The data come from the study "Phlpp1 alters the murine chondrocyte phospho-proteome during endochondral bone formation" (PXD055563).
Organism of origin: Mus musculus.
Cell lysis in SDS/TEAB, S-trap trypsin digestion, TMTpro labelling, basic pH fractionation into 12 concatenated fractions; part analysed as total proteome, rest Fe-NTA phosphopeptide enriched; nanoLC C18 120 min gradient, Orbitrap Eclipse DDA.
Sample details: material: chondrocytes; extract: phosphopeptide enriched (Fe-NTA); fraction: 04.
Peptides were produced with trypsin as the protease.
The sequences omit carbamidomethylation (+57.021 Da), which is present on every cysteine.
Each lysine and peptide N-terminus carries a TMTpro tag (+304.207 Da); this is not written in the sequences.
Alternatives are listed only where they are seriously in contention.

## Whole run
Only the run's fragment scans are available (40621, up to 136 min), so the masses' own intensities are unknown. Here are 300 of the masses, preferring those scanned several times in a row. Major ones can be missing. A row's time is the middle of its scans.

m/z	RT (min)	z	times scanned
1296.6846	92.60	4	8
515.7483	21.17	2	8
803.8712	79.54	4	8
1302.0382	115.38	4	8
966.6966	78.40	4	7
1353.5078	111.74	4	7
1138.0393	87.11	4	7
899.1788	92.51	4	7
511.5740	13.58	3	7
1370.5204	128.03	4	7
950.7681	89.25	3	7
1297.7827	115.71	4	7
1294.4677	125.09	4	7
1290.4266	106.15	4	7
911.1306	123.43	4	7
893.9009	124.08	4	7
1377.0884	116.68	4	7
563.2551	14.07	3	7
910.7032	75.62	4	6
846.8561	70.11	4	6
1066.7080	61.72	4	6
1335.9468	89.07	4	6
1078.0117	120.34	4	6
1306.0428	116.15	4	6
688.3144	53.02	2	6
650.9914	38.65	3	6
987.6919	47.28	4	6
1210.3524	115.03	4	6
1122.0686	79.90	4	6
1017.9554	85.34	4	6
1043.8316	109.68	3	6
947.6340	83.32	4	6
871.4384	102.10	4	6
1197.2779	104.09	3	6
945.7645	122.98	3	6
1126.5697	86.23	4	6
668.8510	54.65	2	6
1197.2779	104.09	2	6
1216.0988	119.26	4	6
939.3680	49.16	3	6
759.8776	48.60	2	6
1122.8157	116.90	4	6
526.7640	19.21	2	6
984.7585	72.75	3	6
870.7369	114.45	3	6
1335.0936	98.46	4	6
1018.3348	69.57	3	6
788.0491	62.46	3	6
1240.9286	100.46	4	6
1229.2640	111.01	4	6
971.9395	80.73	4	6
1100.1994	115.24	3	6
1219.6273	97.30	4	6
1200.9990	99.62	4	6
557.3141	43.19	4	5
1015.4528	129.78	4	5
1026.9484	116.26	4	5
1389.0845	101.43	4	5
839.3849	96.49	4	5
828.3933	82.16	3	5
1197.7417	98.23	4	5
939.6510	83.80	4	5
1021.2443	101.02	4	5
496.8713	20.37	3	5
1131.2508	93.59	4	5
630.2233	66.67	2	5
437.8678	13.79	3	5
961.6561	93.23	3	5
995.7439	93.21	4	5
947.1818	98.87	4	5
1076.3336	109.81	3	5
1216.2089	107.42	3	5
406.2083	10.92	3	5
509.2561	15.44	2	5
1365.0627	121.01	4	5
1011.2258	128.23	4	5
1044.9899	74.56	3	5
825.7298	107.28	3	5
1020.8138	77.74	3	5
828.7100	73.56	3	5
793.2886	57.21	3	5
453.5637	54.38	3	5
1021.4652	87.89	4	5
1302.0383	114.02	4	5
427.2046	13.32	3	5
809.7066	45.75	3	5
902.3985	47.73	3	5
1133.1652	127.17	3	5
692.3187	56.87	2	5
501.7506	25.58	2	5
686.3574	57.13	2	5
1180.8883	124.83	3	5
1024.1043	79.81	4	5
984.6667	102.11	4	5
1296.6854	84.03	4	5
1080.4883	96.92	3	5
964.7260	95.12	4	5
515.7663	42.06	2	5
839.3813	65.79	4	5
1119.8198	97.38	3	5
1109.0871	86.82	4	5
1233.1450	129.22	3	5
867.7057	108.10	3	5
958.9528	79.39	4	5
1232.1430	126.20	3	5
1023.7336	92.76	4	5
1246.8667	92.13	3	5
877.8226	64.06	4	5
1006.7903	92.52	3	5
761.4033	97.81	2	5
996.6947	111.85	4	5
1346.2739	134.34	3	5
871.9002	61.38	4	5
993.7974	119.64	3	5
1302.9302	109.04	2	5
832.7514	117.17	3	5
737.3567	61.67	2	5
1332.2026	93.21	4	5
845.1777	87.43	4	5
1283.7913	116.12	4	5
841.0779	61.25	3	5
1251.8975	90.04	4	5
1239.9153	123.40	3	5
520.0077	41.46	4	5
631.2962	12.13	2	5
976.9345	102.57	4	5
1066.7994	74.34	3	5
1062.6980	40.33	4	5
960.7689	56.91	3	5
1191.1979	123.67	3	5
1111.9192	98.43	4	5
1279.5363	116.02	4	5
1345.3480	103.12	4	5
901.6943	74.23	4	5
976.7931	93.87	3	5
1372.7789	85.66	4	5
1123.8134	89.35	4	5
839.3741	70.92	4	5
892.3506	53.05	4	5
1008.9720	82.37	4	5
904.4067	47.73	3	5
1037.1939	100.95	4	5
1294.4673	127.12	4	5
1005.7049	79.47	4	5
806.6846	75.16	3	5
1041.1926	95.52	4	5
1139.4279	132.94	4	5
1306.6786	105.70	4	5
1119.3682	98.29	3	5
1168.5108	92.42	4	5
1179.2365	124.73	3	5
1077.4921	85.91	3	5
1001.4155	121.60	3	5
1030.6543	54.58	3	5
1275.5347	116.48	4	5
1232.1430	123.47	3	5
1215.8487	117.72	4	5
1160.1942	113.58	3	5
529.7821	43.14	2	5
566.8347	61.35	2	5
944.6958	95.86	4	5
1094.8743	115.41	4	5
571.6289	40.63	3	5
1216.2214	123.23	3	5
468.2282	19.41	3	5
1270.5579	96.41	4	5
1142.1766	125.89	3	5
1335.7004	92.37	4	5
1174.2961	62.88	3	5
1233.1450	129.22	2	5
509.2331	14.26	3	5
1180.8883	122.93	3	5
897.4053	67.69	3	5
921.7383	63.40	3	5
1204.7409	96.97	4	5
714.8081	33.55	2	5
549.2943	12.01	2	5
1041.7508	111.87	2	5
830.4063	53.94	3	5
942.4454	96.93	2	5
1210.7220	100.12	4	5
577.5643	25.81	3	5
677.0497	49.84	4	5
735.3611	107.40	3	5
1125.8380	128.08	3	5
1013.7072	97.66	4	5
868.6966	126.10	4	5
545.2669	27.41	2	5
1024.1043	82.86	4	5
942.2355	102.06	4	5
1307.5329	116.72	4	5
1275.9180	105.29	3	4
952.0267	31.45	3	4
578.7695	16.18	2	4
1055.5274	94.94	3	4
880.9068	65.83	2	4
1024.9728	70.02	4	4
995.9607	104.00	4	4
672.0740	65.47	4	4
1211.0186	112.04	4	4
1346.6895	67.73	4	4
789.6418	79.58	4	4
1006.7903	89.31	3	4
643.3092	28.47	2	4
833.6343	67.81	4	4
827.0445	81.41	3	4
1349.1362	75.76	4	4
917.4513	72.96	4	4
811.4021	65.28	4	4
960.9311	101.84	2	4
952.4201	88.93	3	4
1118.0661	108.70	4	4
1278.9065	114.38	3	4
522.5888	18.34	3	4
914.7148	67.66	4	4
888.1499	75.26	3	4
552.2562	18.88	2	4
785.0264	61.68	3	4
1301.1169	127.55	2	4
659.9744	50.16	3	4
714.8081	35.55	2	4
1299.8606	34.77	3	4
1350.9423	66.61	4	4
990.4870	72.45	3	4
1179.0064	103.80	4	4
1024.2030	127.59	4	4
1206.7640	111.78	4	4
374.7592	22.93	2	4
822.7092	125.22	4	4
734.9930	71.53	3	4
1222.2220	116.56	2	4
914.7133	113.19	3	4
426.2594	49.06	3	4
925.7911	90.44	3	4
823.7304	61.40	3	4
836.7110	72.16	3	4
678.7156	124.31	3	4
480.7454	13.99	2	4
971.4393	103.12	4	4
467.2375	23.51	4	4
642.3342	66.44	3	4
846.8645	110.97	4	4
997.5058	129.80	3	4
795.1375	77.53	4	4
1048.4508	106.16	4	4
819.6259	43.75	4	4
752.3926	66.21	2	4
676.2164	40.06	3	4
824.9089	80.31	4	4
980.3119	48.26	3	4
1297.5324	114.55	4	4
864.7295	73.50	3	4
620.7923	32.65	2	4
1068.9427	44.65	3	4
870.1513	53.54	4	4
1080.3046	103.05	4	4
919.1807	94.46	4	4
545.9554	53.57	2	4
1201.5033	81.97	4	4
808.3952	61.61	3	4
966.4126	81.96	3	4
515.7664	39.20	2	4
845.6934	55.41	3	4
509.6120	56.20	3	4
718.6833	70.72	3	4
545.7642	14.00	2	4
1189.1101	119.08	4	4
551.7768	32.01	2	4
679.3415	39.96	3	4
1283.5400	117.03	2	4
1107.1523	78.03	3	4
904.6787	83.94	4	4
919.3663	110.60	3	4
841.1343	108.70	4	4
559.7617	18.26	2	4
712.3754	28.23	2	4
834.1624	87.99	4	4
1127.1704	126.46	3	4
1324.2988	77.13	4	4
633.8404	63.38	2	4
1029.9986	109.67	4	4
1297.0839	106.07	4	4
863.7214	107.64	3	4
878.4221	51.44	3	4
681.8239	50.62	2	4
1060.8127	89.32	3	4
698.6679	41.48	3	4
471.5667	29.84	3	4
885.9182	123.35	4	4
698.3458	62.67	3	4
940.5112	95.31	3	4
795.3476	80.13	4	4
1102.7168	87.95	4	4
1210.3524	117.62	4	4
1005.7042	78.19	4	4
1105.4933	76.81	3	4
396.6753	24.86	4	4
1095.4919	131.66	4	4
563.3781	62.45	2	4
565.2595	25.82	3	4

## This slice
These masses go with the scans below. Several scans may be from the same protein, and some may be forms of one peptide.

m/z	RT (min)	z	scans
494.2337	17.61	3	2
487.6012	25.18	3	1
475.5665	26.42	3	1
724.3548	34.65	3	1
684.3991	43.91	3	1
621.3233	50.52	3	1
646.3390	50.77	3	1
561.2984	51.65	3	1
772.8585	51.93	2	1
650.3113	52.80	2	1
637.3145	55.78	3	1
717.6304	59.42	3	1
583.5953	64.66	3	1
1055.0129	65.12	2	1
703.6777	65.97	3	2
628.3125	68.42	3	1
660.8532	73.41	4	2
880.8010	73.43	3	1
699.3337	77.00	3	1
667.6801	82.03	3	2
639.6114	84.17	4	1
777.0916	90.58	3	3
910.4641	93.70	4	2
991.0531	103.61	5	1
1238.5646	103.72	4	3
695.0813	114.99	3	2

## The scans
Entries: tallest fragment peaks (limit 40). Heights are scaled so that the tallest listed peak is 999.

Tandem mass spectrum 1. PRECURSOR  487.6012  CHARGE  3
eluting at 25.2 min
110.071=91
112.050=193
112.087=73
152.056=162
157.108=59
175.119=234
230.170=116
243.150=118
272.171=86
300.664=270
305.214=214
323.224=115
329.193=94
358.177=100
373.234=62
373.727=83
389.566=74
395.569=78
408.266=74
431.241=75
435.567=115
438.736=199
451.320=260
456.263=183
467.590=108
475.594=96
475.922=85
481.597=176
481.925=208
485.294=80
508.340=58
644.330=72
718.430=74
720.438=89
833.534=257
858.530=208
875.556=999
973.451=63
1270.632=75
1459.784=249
Putative peptide: RGLDDDRGPR - almost certain, 99%
Protein: Eukaryotic translation initiation factor 3 subunit A (Eif3a, P23116)
Interpreted peaks:
imm R-NH3	112.087
y1-H2O	157.108
y1	175.119
y4 2+	243.150
y2	272.171
y5 2+	300.664
cleaved tag	305.214
y3	329.193
y6 2+	358.177
b4 2+	373.727
b5 2+	431.241
precursor-H2O 3+	481.597
precursor-NH3 3+	481.925
y4	485.294

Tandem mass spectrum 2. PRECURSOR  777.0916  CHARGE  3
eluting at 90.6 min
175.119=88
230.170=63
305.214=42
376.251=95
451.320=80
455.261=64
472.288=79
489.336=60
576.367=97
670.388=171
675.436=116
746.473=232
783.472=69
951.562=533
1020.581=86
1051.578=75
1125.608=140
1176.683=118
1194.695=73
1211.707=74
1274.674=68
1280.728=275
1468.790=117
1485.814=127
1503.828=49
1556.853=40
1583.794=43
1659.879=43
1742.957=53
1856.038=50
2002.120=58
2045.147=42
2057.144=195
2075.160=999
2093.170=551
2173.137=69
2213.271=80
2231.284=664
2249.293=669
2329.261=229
Putative peptide: ALSVAPPDRS(ph)PALPTPLSR - almost certain, 99%
Protein: Metal transporter CNNM4 (Cnnm4, Q69ZF7)
Interpreted peaks:
y1	175.119
cleaved tag	305.214
b1	376.251
y4-NH3	455.261
y4	472.288
b2	489.336
b3	576.367
y6	670.388
b4	675.436
b5	746.473
y7	783.472
y9	951.562
y10-H3PO4	1020.581
y11-H3PO4	1176.683
b9	1211.707
b10-H3PO4	1280.728
y14-H3PO4	1485.814
y15-H3PO4	1556.853
y14	1583.794
b13	1659.879
y17-H3PO4	1742.957
y18-H3PO4	1856.038
precursor	2329.261

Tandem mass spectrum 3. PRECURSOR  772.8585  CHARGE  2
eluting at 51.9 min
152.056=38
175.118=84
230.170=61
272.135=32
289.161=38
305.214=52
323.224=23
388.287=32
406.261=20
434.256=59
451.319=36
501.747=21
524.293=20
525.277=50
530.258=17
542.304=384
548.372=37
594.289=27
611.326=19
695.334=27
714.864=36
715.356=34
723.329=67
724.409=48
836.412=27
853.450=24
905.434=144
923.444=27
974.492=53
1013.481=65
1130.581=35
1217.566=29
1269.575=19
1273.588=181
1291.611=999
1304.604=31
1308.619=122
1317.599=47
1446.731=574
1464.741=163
Putative peptide: ECELS(ph)PGVNR - almost certain, 99%
Protein: Serrate RNA effector molecule homolog (Srrt, Q99MR6)
Interpreted peaks:
y1	175.118
y2-NH3	272.135
y2	289.161
cleaved tag	305.214
a1	406.261
b1	434.256
y5-NH3	525.277
y5	542.304
b2	594.289
y6-H3PO4	611.326
a3	695.334
b3	723.329
y7-H3PO4	724.409
b4	836.412
y8-H3PO4	853.450
b5-H3PO4	905.434
y9-H3PO4	1013.481

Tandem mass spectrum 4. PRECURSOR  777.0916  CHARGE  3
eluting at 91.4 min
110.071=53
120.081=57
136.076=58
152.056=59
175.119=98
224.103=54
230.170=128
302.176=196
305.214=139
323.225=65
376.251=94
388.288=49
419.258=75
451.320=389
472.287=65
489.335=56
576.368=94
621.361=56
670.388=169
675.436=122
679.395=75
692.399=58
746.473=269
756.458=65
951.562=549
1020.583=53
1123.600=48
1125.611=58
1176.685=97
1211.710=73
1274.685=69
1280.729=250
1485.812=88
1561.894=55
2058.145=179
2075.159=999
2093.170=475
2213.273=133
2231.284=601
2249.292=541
The same precursor as scan 2. Shared peaks include that scan's b3, b4, b5, b9, y1, y4, y6 and y9.
Putative peptide: ALSVAPPDRS(ph)PALPTPLSR - almost certain, 99%
Protein: Metal transporter CNNM4 (Cnnm4, Q69ZF7)
Interpreted peaks:
y1	175.119
cleaved tag	305.214
b1	376.251
y4	472.287
b2	489.335
b3	576.368
y6	670.388
b4	675.436
b5	746.473
y9	951.562
y10-H3PO4	1020.583
y11-H3PO4	1176.685
b9	1211.710
b10-H3PO4	1280.729
y14-H3PO4	1485.812
b13-H3PO4	1561.894

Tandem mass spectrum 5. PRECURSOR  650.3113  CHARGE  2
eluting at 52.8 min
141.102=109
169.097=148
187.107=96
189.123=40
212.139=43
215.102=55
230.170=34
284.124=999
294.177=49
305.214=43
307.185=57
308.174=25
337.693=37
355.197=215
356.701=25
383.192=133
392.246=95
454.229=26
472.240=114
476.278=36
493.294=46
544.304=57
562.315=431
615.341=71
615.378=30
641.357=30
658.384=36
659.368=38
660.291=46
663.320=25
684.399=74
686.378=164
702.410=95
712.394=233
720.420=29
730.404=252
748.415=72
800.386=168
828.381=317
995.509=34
Putative peptide: STS(ph)PAPADVA - almost certain, 99%
Protein: Ras GTPase-activating protein-binding protein 1 (G3bp1, P97855)
Interpreted peaks:
y2	189.123
internal PAD	284.124
cleaved tag	305.214
internal PADV	383.192
b1	392.246
y5-H2O	454.229
y5	472.240
b2	493.294
b3-H3PO4	562.315
b4-H3PO4	659.368
b3	660.291
b5-H3PO4	730.404
a5	800.386
b5	828.381

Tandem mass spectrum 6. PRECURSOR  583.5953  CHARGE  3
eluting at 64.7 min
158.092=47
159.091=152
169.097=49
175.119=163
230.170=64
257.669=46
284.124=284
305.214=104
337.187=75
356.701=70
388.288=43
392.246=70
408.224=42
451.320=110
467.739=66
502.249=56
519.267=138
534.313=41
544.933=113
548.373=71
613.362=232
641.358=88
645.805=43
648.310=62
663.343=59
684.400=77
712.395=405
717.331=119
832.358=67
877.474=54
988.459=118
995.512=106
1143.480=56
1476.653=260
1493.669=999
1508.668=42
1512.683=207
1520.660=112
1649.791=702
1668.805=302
Putative peptide: WGDRDS(ph)EGTWR - almost certain, 99%
Protein: Eukaryotic translation initiation factor 3 subunit A (Eif3a, P23116)
Interpreted peaks:
y1-NH3	158.092
imm W	159.091
y1	175.119
cleaved tag	305.214
b5 2+	467.739
y4	519.267
b9-H3PO4 2+	645.805
y5	648.310
b3	663.343
y6-H3PO4	717.331
y7-H3PO4	832.358
y8-H3PO4	988.459

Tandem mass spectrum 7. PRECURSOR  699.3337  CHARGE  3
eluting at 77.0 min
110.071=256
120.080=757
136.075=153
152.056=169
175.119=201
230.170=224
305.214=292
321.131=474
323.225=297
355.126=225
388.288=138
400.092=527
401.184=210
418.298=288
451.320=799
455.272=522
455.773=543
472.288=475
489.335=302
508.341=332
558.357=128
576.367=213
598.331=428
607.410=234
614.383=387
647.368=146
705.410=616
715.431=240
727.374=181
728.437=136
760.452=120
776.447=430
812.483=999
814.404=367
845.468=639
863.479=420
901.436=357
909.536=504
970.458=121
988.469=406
Putative peptide: IASEASFSSSEGS(ph)PLSR - almost certain, 98%
Protein: Centrosomal protein kizuna (Kiz, Q3UXL4)
Interpreted peaks:
imm F	120.080
y1	175.119
cleaved tag	305.214
b1	418.298
y4	472.288
b2	489.335
b3-H2O	558.357
b3	576.367
y6-H3PO4	598.331
b4	705.410
y7-H3PO4	727.374
b5	776.447
y8-H3PO4	814.404
b6-H2O	845.468
b6	863.479
y9-H3PO4	901.436
y10-H3PO4	988.469

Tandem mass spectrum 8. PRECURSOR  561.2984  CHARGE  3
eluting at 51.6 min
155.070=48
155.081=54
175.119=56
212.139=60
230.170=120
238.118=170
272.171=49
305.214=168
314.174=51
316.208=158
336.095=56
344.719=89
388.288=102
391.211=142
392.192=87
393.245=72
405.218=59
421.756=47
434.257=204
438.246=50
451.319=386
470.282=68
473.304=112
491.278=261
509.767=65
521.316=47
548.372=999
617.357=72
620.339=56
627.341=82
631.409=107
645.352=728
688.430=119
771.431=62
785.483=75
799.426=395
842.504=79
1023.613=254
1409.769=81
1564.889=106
Putative peptide: EGPGPGPGT(ph)PK - almost certain, 99%
Protein: Histone-lysine N-methyltransferase 2B (Kmt2b, O08550)
Interpreted peaks:
internal GP	155.081
cleaved tag	305.214
y3-H3PO4 2+	316.208
internal PGT(ph)	336.095
y4-H3PO4 2+	344.719
y5-H3PO4 2+	393.245
y6-H3PO4 2+	421.756
b1	434.257
y1	451.319
y7-H3PO4 2+	470.282
b2	491.278
y2	548.372
a4	617.357
b4-H2O	627.341
y3-H3PO4	631.409
b4	645.352
y4-H3PO4	688.430
a6	771.431
y5-H3PO4	785.483
b6	799.426
y6-H3PO4	842.504

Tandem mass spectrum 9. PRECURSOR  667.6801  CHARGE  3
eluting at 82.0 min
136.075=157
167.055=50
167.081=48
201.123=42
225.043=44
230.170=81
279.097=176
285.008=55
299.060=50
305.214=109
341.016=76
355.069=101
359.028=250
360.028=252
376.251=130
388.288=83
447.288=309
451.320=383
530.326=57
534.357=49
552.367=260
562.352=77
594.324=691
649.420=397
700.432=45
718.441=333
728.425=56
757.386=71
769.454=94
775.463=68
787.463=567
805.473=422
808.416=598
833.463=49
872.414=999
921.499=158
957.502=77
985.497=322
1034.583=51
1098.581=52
Putative peptide: AAM(ox)YDIISS(ph)PTK - highly likely, 95%
Protein: Nipped-B-like protein (Nipbl, Q6KCD5)
Interpreted peaks:
imm Y	136.075
internal IS	201.123
internal YD	279.097
cleaved tag	305.214
b1	376.251
b2	447.288
y1	451.320
b3-CH4SO	530.326
y2-H2O	534.357
y2	552.367
b3	594.324
y3	649.420
y4-H3PO4	718.441
b4	757.386
y5-H3PO4	805.473
b5-CH4SO	808.416
b5	872.414
b6-CH4SO	921.499
a6	957.502
b6	985.497
b7-CH4SO	1034.583
b7	1098.581

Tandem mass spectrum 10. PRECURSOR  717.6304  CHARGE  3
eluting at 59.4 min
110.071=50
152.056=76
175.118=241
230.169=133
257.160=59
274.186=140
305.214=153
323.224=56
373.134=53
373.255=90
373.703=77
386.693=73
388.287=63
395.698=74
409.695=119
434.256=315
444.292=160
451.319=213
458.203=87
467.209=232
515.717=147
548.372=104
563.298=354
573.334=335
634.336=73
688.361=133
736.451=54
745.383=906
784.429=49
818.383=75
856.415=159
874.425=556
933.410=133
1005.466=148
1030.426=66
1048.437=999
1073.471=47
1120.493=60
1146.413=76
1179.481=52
Putative peptide: EEAS(ph)DDDMEGDEAVVR - almost certain, 99%
Protein: U5 small nuclear ribonucleoprotein 200 kDa helicase (Snrnp200, Q6P4T2)
Interpreted peaks:
y1	175.118
y2-NH3	257.160
y2	274.186
cleaved tag	305.214
internal GDEA	373.134
y3	373.255
b1	434.256
y4	444.292
b2	563.298
y5	573.334
b3	634.336
y6	688.361
y7	745.383
b5-H3PO4	818.383
y8-H2O	856.415
y8	874.425
b6-H3PO4	933.410
y9	1005.466
b7-H3PO4	1048.437
y10	1120.493
b7	1146.413
b8-H3PO4	1179.481

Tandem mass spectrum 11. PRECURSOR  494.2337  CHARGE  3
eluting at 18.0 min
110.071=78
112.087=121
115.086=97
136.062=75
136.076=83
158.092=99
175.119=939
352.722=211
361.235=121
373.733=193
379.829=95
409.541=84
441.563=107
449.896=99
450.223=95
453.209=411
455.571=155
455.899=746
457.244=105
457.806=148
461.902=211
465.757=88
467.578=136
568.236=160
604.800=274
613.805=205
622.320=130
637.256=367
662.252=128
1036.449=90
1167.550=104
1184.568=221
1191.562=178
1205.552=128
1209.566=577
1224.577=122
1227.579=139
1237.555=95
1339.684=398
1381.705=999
Putative peptide: RERS(ph)DYDR - almost certain, 99%
Protein: Serrate RNA effector molecule homolog (Srrt, Q99MR6)
Interpreted peaks:
imm R-NH3	112.087
imm Y	136.076
y1-NH3	158.092
y1	175.119
b3 2+	373.733
y3	453.209
b5-H3PO4 2+	465.757
y4	568.236
b7-H3PO4 2+	604.800
y5-H3PO4	637.256

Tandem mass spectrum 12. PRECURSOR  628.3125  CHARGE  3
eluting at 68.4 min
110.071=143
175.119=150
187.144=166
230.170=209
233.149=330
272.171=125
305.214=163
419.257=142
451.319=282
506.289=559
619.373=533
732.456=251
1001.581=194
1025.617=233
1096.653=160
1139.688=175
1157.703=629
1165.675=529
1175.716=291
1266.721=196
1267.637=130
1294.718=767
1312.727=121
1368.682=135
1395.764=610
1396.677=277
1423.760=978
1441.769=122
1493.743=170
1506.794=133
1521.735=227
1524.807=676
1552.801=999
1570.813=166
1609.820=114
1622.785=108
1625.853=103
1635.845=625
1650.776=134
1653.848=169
Putative peptide: NSLLHRAS(ph)EEETI - almost certain, 98%
Protein: Metal transporter CNNM4 (Cnnm4, Q69ZF7)
Interpreted peaks:
imm H	110.071
y2	233.149
cleaved tag	305.214
b1	419.257
b2	506.289
b3	619.373
b4	732.456
b6	1025.617
b7	1096.653
b8-H3PO4	1165.675
b9-H3PO4	1294.718
b10-H3PO4	1423.760
a10	1493.743
b10	1521.735
b11-H3PO4	1552.801
a11	1622.785
b11	1650.776
b12-H3PO4	1653.848

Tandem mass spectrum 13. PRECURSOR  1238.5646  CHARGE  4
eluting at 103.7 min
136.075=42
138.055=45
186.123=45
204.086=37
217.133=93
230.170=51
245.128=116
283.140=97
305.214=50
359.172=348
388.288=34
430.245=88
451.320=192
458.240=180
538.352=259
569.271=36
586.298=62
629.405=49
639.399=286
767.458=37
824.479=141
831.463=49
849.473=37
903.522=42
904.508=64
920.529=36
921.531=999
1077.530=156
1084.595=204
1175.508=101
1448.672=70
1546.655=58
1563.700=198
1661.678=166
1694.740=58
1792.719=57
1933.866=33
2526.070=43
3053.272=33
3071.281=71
Putative peptide: VRS(ph)SDMDQQDDMLSGMENSNVSENDIPFNVQYPGQTSK - more likely than not, 70%; alternatively VRSS(ph)DMDQQDDMLSGMENSNVSENDIPFNVQYPGQTSK - less likely, 15%
Too few site-determining ions to place the modification firmly.
Protein: Nipped-B-like protein (Nipbl, Q6KCD5)
Interpreted peaks for the leading candidate:
imm Y	136.075
internal PF-CO	217.133
internal PF	245.128
internal PGQ	283.140
cleaved tag	305.214
internal PFN	359.172
y1	451.320
internal PFNV	458.240
y2	538.352
internal PFNVQ	586.298
b3-H3PO4	629.405
y3	639.399
y4	767.458
y5	824.479
b5-H3PO4	831.463
y6-H2O	903.522
y6-NH3	904.508
y6	921.531
b7-H3PO4	1077.530
y7	1084.595
b7	1175.508
b10-H3PO4	1448.672
b10	1546.655
b11-H3PO4	1563.700
b11	1661.678
b12-H3PO4	1694.740
b12	1792.719
b25-H3PO4	3071.281

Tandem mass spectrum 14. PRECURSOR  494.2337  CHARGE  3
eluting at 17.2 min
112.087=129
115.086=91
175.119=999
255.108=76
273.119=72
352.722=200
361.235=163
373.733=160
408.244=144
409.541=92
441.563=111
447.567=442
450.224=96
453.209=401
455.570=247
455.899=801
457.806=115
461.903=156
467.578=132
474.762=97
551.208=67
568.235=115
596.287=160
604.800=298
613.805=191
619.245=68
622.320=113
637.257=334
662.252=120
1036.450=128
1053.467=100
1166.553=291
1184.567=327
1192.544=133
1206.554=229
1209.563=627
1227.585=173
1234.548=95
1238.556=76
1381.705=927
Same precursor as scan 11. Shared peaks include scan 11's b3 2+, y1, y3 and y4.
Putative peptide: RERS(ph)DYDR - almost certain, 99%
Protein: Serrate RNA effector molecule homolog (Srrt, Q99MR6)
Interpreted peaks:
imm R-NH3	112.087
y1	175.119
y2-NH3	273.119
b3 2+	373.733
b4-H3PO4 2+	408.244
y3	453.209
y4-NH3	551.208
y4	568.235
b7-H3PO4 2+	604.800
y5-H3PO4	637.257

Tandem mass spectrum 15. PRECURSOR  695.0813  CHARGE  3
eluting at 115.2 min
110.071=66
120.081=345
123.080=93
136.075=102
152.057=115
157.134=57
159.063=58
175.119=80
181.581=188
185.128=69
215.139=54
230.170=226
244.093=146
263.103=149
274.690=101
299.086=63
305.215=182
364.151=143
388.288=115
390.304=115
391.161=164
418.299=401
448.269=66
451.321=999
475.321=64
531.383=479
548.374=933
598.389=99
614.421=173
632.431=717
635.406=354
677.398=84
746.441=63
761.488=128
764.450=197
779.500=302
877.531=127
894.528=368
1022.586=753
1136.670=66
Putative peptide: ILTFDQLALESPK - almost certain, 99%
Protein: Large ribosomal subunit protein eL18 (Rpl18, P35980)
Interpreted peaks:
imm F	120.081
internal LA-CO	157.134
internal LA	185.128
internal LT	215.139
internal DQ	244.093
internal FD	263.103
y2 2+	274.690
cleaved tag	305.215
internal TFD	364.151
a1	390.304
internal FDQ	391.161
b1	418.299
y1	451.321
b2	531.383
y2	548.374
b3-H2O	614.421
b3	632.431
y3	635.406
y4-H2O	746.441
b4-H2O	761.488
y4	764.450
b4	779.500
y5	877.531
b5	894.528
b6	1022.586

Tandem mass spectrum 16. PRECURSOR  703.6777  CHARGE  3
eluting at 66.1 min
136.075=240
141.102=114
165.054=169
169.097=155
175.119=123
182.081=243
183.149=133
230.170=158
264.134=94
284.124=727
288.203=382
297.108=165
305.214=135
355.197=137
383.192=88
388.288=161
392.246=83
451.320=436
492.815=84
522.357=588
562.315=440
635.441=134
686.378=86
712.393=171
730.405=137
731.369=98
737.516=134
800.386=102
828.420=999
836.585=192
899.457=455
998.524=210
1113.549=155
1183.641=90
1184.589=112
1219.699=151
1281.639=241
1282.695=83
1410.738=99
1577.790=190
Compared with scan 5, this peptide measures about 809.40 Da heavier. The peaks in common include scan 5's b1. Moved by the same mass: scan 5's y2 to 998.524 (y9 here), y5 to 1281.639 (y12 here).
Putative peptide: STS(ph)PAPADVAPAQEDLR - highly likely, 85%; alternatively ST(ph)SPAPADVAPAQEDLR - less likely, 15%
Too few site-determining ions to place the modification firmly.
Protein: Ras GTPase-activating protein-binding protein 1 (G3bp1, P97855)
Interpreted peaks for the leading candidate:
internal PA-CO	141.102
internal PA	169.097
y1	175.119
internal PAD	284.124
y2	288.203
cleaved tag	305.214
internal PADV	383.192
b1	392.246
b3-H3PO4	562.315
b5-H3PO4	730.405
y6	731.369
y7	828.420
y8	899.457
y9	998.524
y10	1113.549
y11	1184.589
y12	1281.639

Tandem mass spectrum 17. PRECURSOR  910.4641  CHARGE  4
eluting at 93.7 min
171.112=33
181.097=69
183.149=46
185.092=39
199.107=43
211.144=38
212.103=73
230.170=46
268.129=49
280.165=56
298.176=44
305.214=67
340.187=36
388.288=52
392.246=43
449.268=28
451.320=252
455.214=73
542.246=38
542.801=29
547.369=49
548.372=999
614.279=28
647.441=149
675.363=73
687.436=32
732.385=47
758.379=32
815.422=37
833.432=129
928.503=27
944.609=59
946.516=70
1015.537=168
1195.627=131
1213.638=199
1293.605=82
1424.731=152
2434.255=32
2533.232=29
Putative peptide: SGPEGTLS(ph)PTPNPSTTTGSPLEDSPTVVPK - highly likely, 85%
Protein: Histone-lysine N-methyltransferase 2B (Kmt2b, O08550)
Interpreted peaks:
internal PT-CO	171.112
internal PT-H2O	181.097
internal PL-CO	183.149
internal PS	185.092
internal PT	199.107
internal PL	211.144
internal PN	212.103
internal SPL-H2O	280.165
internal SPL	298.176
cleaved tag	305.214
internal PLE	340.187
b1	392.246
b2	449.268
y1	451.320
internal PLED	455.214
internal PLEDS	542.246
y2	548.372
y3	647.441
b4	675.363
b5	732.385
b6-H2O	815.422
b6	833.432
b7-H2O	928.503
y6	944.609
b7	946.516
b8-H3PO4	1015.537
b10-H3PO4	1213.638
b10-H2O	1293.605
b12-H3PO4	1424.731

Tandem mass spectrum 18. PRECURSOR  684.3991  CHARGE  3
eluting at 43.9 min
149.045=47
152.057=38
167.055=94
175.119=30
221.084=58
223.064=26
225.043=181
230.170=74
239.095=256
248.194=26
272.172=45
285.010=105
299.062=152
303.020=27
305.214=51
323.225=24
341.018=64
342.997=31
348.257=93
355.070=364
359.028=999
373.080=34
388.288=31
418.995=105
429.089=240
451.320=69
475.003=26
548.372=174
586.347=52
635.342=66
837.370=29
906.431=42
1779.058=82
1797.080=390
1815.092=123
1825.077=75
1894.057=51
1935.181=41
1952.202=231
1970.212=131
Putative peptide: RS(ph)TVNEKPK - about even, 60%; alternatively RST(ph)VNEKPK - less likely, 30%
Too few site-determining ions to place the modification firmly.
Protein: Nipped-B-like protein (Nipbl, Q6KCD5)
Interpreted peaks for the leading candidate:
cleaved tag	305.214
y1	451.320
y2	548.372

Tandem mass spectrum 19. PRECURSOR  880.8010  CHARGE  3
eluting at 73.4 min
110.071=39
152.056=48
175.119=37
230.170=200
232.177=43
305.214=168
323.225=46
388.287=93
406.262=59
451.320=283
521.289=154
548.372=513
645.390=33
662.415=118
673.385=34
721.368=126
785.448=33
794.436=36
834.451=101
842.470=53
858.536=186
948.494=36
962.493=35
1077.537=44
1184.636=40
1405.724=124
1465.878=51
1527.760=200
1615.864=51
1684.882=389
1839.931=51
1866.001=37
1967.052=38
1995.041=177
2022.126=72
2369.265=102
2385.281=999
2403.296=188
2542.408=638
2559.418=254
Putative peptide: TDAELNETARPLS(ph)PVNPK - almost certain, 99%
Protein: Trans-Golgi network integral membrane protein 1 (Tgoln1, Q62313)
Interpreted peaks:
cleaved tag	305.214
b1	406.262
y1	451.320
b2	521.289
y2	548.372
y3-NH3	645.390
y3	662.415
b4	721.368
b5	834.451
y5	858.536
b6	948.494
b7	1077.537
b10	1405.724
y11-H3PO4	1465.878
b12	1615.864
b13-H3PO4	1684.882
b16-H3PO4	1995.041
y16-H3PO4	2022.126

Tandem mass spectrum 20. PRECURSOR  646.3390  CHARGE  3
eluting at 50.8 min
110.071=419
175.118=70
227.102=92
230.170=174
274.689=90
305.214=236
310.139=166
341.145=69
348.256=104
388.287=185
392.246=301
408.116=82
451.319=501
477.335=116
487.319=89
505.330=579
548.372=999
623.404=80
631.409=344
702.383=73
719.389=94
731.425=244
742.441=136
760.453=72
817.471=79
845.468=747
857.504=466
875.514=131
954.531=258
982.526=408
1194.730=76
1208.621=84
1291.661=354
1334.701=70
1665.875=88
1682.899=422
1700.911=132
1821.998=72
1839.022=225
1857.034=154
Putative peptide: SIPENHPET(ph)PK - almost certain, 99%
Protein: Nipped-B-like protein (Nipbl, Q6KCD5)
Interpreted peaks:
imm H	110.071
internal PE	227.102
y2 2+	274.689
cleaved tag	305.214
internal PEN	341.145
b1	392.246
internal PET(ph)	408.116
y1	451.319
a2	477.335
b2-H2O	487.319
b2	505.330
y2	548.372
y3-H3PO4	631.409
b4	731.425
y4-H3PO4	760.453
a5	817.471
b5	845.468
y5-H3PO4	857.504
a6	954.531
b6	982.526
b8	1208.621
b9-H3PO4	1291.661
y9-H3PO4	1334.701

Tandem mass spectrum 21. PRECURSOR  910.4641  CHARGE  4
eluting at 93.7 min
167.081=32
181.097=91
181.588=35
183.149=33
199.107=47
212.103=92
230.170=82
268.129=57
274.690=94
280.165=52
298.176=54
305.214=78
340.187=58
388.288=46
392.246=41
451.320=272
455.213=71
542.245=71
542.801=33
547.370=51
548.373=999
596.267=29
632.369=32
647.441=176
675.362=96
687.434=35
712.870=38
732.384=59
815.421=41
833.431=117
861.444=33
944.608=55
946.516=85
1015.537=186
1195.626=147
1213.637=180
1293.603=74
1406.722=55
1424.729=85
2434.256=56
The same precursor as scan 17 and at about the same time. Shared peaks include scan 17's b4, b5, b6, b7, y1, y2, y3 and y6.
Putative peptide: SGPEGTLS(ph)PTPNPSTTTGSPLEDSPTVVPK - highly likely, 85%
Protein: Histone-lysine N-methyltransferase 2B (Kmt2b, O08550)
Interpreted peaks:
internal PT-H2O	181.097
internal PT	199.107
internal PN	212.103
y2 2+	274.690
internal SPL-H2O	280.165
internal SPL	298.176
cleaved tag	305.214
internal PLE	340.187
b1	392.246
y1	451.320
internal PLED	455.213
internal PLEDS	542.245
y2	548.373
y3	647.441
b4	675.362
b5	732.384
b6-H2O	815.421
b6	833.431
y6	944.608
b7	946.516
b8-H3PO4	1015.537
b10-H3PO4	1213.637
b10-H2O	1293.603
b12-H3PO4	1424.729

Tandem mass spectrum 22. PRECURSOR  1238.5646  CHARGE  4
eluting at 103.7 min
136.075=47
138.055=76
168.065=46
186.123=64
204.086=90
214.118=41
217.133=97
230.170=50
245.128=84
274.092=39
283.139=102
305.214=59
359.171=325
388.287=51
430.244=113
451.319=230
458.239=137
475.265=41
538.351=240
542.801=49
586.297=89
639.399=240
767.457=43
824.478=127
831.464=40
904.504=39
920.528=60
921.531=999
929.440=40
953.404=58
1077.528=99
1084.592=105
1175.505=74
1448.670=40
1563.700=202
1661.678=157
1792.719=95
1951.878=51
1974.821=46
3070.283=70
Putative peptide: VRSS(ph)DMDQQDDMLSGMENSNVSENDIPFNVQYPGQTSK - about even, 50%; alternatively VRS(ph)SDMDQQDDMLSGMENSNVSENDIPFNVQYPGQTSK - about even, 40%
Too few site-determining ions to place the modification firmly.
Protein: Nipped-B-like protein (Nipbl, Q6KCD5)
Interpreted peaks for the leading candidate:
imm Y	136.075
internal NV-CO	186.123
internal NV	214.118
internal PF-CO	217.133
internal PF	245.128
internal PGQ	283.139
cleaved tag	305.214
internal PFN	359.171
y1	451.319
internal PFNV	458.239
y2	538.351
y7 2+	542.801
internal PFNVQ	586.297
y3	639.399
y4	767.457
y5	824.478
b5-H3PO4	831.464
y6-NH3	904.504
y6	921.531
b5	929.440
b13 2+	953.404
b7-H3PO4	1077.528
y7	1084.592
b7	1175.505
b10-H3PO4	1448.670
b11-H3PO4	1563.700
b11	1661.678
b12	1792.719
b15-H3PO4	1951.878
b14-H2O	1974.821

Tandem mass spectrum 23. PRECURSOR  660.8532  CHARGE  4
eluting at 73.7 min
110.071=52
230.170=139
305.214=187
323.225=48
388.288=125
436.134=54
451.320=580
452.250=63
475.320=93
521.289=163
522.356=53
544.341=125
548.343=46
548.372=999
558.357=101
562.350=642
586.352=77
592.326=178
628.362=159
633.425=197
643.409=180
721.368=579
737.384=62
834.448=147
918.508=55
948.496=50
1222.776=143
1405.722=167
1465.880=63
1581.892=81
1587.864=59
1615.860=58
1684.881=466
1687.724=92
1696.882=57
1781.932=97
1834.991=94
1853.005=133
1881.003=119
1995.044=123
Same neutral mass as scan 19, at another charge and at about the same time. Recurring here: that scan's b2, b4, b5, b6, b10, b12, y1 and y2.
Putative peptide: TDAELNETARPLS(ph)PVNPK - almost certain, 99%
Protein: Trans-Golgi network integral membrane protein 1 (Tgoln1, Q62313)
Interpreted peaks:
cleaved tag	305.214
y1	451.320
b2	521.289
y2	548.372
b3	592.326
b4	721.368
b5	834.448
b6	948.496
b10	1405.722
y11-H3PO4	1465.880
a12	1587.864
b12	1615.860
b13-H3PO4	1684.881
b14-H3PO4	1781.932
b15-H3PO4	1881.003
b16-H3PO4	1995.044

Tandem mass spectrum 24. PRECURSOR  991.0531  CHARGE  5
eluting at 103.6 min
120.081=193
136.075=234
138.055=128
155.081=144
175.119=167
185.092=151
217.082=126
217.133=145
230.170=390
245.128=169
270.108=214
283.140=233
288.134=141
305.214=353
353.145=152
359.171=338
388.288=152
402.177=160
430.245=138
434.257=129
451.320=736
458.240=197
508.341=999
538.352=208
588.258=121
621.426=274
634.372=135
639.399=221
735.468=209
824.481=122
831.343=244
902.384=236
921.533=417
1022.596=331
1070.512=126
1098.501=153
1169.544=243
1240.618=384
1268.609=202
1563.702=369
Putative peptide: VRSS(ph)DMDQQDDMLSGMENSNVSENDIPFNVQYPGQTSK - less likely, 35%; alternatively VRS(ph)SDMDQQDDMLSGMENSNVSENDIPFNVQYPGQTSK - less likely, 20%
Too few site-determining ions to place the modification firmly.
Protein: Nipped-B-like protein (Nipbl, Q6KCD5), if the peptide is right
Interpreted peaks for the leading candidate:
imm F	120.081
imm Y	136.075
internal PGQ	283.140
cleaved tag	305.214
internal PFN	359.171
y1	451.320
internal PFNV	458.240
y2	538.352
b7 2+	588.258
y3	639.399
y5	824.481
b11 2+	831.343
y6	921.533
b11-H3PO4	1563.702

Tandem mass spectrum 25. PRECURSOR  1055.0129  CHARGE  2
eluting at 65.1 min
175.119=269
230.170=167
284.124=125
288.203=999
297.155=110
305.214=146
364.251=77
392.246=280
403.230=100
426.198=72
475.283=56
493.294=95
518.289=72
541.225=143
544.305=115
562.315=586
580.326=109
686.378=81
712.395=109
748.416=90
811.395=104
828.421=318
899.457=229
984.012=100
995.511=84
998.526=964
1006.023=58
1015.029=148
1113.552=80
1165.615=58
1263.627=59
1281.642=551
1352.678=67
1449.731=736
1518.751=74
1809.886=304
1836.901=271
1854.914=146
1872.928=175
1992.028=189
Same neutral mass as scan 16, in a different charge state. Recurring here: scan 16's b1, y1, y2, y7, y8, y9, y10 and y12.
Putative peptide: STS(ph)PAPADVAPAQEDLR - almost certain, 99%
Protein: Ras GTPase-activating protein-binding protein 1 (G3bp1, P97855)
Interpreted peaks:
y1	175.119
internal PAD	284.124
y2	288.203
internal PAQ	297.155
cleaved tag	305.214
a1	364.251
b1	392.246
y3	403.230
internal PAQE	426.198
b2-H2O	475.283
b2	493.294
internal PAQED	541.225
b3-H3PO4	562.315
y7-NH3	811.395
y7	828.421
y8	899.457
y9	998.526
precursor-H3PO4 2+	1006.023
y10	1113.552
y12-H2O	1263.627
y12	1281.642
y13	1352.678
y14	1449.731
y15-H3PO4	1518.751

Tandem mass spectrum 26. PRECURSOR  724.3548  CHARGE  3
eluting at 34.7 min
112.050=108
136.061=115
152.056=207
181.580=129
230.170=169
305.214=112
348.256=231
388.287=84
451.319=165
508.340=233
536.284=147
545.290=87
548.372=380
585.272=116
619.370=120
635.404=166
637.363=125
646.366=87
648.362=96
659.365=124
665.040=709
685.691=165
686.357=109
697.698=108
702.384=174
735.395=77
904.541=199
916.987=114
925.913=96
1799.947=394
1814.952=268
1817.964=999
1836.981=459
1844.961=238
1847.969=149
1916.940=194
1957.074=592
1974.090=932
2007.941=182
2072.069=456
Putative peptide: RGS(ph)DGSRS(ph)PTASPK - more likely than not, 80%; alternatively RGS(ph)DGS(ph)RSPTASPK - less likely, 5%
Too few site-determining ions to place the modification firmly.
Protein: E3 ubiquitin-protein ligase PDZRN3 (Pdzrn3, Q69ZS0)
Interpreted peaks for the leading candidate:
cleaved tag	305.214
y1	451.319
y2	548.372
b8-H3PO4 2+	585.272
y3	635.404
y10-H3PO4 2+	637.363
y10 2+	686.357
b4-H3PO4	702.384
y6	904.541

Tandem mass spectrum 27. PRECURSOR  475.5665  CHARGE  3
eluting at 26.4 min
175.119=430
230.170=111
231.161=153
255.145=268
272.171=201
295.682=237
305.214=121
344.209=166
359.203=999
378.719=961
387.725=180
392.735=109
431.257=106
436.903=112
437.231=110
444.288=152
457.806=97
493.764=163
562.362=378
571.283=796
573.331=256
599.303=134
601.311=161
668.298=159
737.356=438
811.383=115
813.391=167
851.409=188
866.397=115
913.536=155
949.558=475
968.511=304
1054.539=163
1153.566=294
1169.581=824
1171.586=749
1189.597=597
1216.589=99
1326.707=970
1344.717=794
Putative peptide: REPS(ph)PDSPR - almost certain, 99%
Protein: Centrosomal protein kizuna (Kiz, Q3UXL4)
Interpreted peaks:
y1	175.119
b1 2+	231.161
y2-NH3	255.145
y2	272.171
b2 2+	295.682
cleaved tag	305.214
b3 2+	344.209
y3	359.203
b4-H3PO4 2+	378.719
a2	562.362
y5	571.283
b2-NH3	573.331
y7-H3PO4	737.356
y8-H3PO4	866.397
b6-H3PO4	968.511

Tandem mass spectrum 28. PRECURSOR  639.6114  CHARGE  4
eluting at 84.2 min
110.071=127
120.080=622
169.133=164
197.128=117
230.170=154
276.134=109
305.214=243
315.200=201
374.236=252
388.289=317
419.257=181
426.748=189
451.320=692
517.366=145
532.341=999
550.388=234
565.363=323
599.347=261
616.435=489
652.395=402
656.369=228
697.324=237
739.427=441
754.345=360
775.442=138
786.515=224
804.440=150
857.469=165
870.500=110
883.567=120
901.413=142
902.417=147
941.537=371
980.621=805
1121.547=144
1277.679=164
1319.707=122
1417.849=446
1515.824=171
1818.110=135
Putative peptide: NLPPSGAVPVTGT(ph)PPHVVK - more likely than not, 70%; alternatively NLPPSGAVPVT(ph)GTPPHVVK - less likely, 25%
Too few site-determining ions to place the modification firmly.
Protein: Ras GTPase-activating protein-binding protein 1 (G3bp1, P97855)
Interpreted peaks for the leading candidate:
imm H	110.071
internal VP-CO	169.133
internal VP	197.128
cleaved tag	305.214
b1	419.257
y1	451.320
b2	532.341
y2	550.388
y4	786.515
b6	870.500
y5	883.567
b7	941.537
y6	980.621
y9	1319.707
y11-H3PO4	1417.849
y11	1515.824

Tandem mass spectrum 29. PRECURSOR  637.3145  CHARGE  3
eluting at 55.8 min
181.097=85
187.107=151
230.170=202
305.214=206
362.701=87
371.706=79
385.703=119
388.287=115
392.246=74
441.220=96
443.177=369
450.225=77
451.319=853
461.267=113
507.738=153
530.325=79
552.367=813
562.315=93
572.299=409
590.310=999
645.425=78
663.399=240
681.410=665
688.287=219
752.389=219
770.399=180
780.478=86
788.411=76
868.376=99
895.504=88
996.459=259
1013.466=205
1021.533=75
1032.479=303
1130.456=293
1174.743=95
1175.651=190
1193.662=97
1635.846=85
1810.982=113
Putative peptide: SS(ph)EPTEDVETK - almost certain, 98%
Protein: Trans-Golgi network integral membrane protein 1 (Tgoln1, Q62313) (or a close relative)
Interpreted peaks:
cleaved tag	305.214
b1	392.246
internal PTED	443.177
y1	451.319
b2-H3PO4	461.267
y2	552.367
b3-H3PO4	590.310
y3-H2O	663.399
y3	681.410
b3	688.287
y4	780.478
b5-H3PO4	788.411
b5-H2O	868.376
y5	895.504
b7-H3PO4	1032.479
b7	1130.456

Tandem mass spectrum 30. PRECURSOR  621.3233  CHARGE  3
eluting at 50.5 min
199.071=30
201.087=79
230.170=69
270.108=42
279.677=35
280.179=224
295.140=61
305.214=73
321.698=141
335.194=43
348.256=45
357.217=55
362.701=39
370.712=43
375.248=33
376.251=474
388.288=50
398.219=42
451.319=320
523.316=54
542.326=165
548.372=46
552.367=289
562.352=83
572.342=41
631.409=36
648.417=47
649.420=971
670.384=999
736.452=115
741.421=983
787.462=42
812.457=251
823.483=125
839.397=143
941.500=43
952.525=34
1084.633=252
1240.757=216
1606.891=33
Putative peptide: APS(ph)QAAESSPTK - almost certain, 99%
Protein: RalBP1-associated Eps domain-containing protein 2 (Reps2, Q80XA6)
Interpreted peaks:
internal AE	201.087
cleaved tag	305.214
a1	348.256
b1	376.251
y1	451.319
b3-H3PO4	542.326
y2	552.367
y3-H2O	631.409
y3	649.420
b4-H3PO4	670.384
y4	736.452
b5-H3PO4	741.421
b6-H3PO4	812.457
y5	823.483
b5	839.397
b7-H3PO4	941.500
y6	952.525

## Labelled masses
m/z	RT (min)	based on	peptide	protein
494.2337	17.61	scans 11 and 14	RERS(ph)DYDR	Srrt
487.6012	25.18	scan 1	RGLDDDRGPR	Eif3a
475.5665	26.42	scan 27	REPS(ph)PDSPR	Kiz
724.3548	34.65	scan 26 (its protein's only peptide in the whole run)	RGS(ph)DGSRS(ph)PTASPK (site uncertain)	Pdzrn3 (rests on one peptide)
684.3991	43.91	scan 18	RS(ph)TVNEKPK (site uncertain)	Nipbl
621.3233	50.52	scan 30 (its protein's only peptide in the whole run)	APS(ph)QAAESSPTK	Reps2 (rests on one peptide)
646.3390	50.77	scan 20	SIPENHPET(ph)PK	Nipbl
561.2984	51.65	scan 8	EGPGPGPGT(ph)PK	Kmt2b
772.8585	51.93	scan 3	ECELS(ph)PGVNR	Srrt
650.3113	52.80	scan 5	STS(ph)PAPADVA	G3bp1
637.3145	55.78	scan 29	SS(ph)EPTEDVETK	Tgoln1 (or a close relative)
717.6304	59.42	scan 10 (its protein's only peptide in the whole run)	EEAS(ph)DDDMEGDEAVVR	Snrnp200 (rests on one peptide)
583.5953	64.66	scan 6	WGDRDS(ph)EGTWR	Eif3a
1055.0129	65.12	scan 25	STS(ph)PAPADVAPAQEDLR	G3bp1
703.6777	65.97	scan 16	STS(ph)PAPADVAPAQEDLR (site uncertain)	G3bp1
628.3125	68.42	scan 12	NSLLHRAS(ph)EEETI	Cnnm4
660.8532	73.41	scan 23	TDAELNETARPLS(ph)PVNPK	Tgoln1
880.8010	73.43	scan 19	TDAELNETARPLS(ph)PVNPK	Tgoln1
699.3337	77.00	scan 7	IASEASFSSSEGS(ph)PLSR	Kiz
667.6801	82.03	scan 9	AAM(ox)YDIISS(ph)PTK	Nipbl
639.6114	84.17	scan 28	NLPPSGAVPVTGT(ph)PPHVVK (site uncertain)	G3bp1
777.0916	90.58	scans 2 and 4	ALSVAPPDRS(ph)PALPTPLSR	Cnnm4
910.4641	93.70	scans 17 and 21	SGPEGTLS(ph)PTPNPSTTTGSPLEDSPTVVPK	Kmt2b
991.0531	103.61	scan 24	VRSS(ph)DMDQQDDMLSGMENSNVSENDIPFNVQYPGQTSK (only a guess)	Nipbl, if the peptide is right
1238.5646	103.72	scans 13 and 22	VRS(ph)SDMDQQDDMLSGMENSNVSENDIPFNVQYPGQTSK (site uncertain)	Nipbl
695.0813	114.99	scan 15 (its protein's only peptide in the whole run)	ILTFDQLALESPK	Rpl18 (rests on one peptide)

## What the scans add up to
- Scans 1 and 6: 2 peptides of Eukaryotic translation initiation factor 3 subunit A (Eif3a, P23116). These scans cover residues 890-900 and 960-969 of its 1344 residues.
- Scans 2, 4 and 12: 2 peptides of Metal transporter CNNM4 (Cnnm4, Q69ZF7). These scans cover residues 640-658 and 759-771 of its 771 residues.
- Scans 3, 11 and 14: 2 peptides of Serrate RNA effector molecule homolog (Srrt, Q99MR6). These scans cover residues 18-25 and 488-497 of its 875 residues.
- Scans 5, 16, 25 and 28: 3 peptides of Ras GTPase-activating protein-binding protein 1 (G3bp1, P97855). These scans cover residues 229-245 and 256-274 of its 465 residues.
- Scans 7 and 27: 2 peptides of Centrosomal protein kizuna (Kiz, Q3UXL4). These scans cover residues 451-459 and 631-647 of its 695 residues.
- Scans 8, 17 and 21: 2 peptides of Histone-lysine N-methyltransferase 2B (Kmt2b, O08550). These scans cover residues 271-281 and 497-526 of its 2713 residues.
- Scans 9, 13, 18, 20 and 22: 4 peptides of Nipped-B-like protein (Nipbl, Q6KCD5). These scans cover residues 342-353, 365-402, 591-601 and 1070-1078 of its 2798 residues. Scan 24 may belong here too.
- Scans 19, 23 and 29: 2 peptides of Trans-Golgi network integral membrane protein 1 (Tgoln1, Q62313). These scans cover residues 105-122 and 230-240 of its 353 residues. 1 of the peptides could also come from a close relative.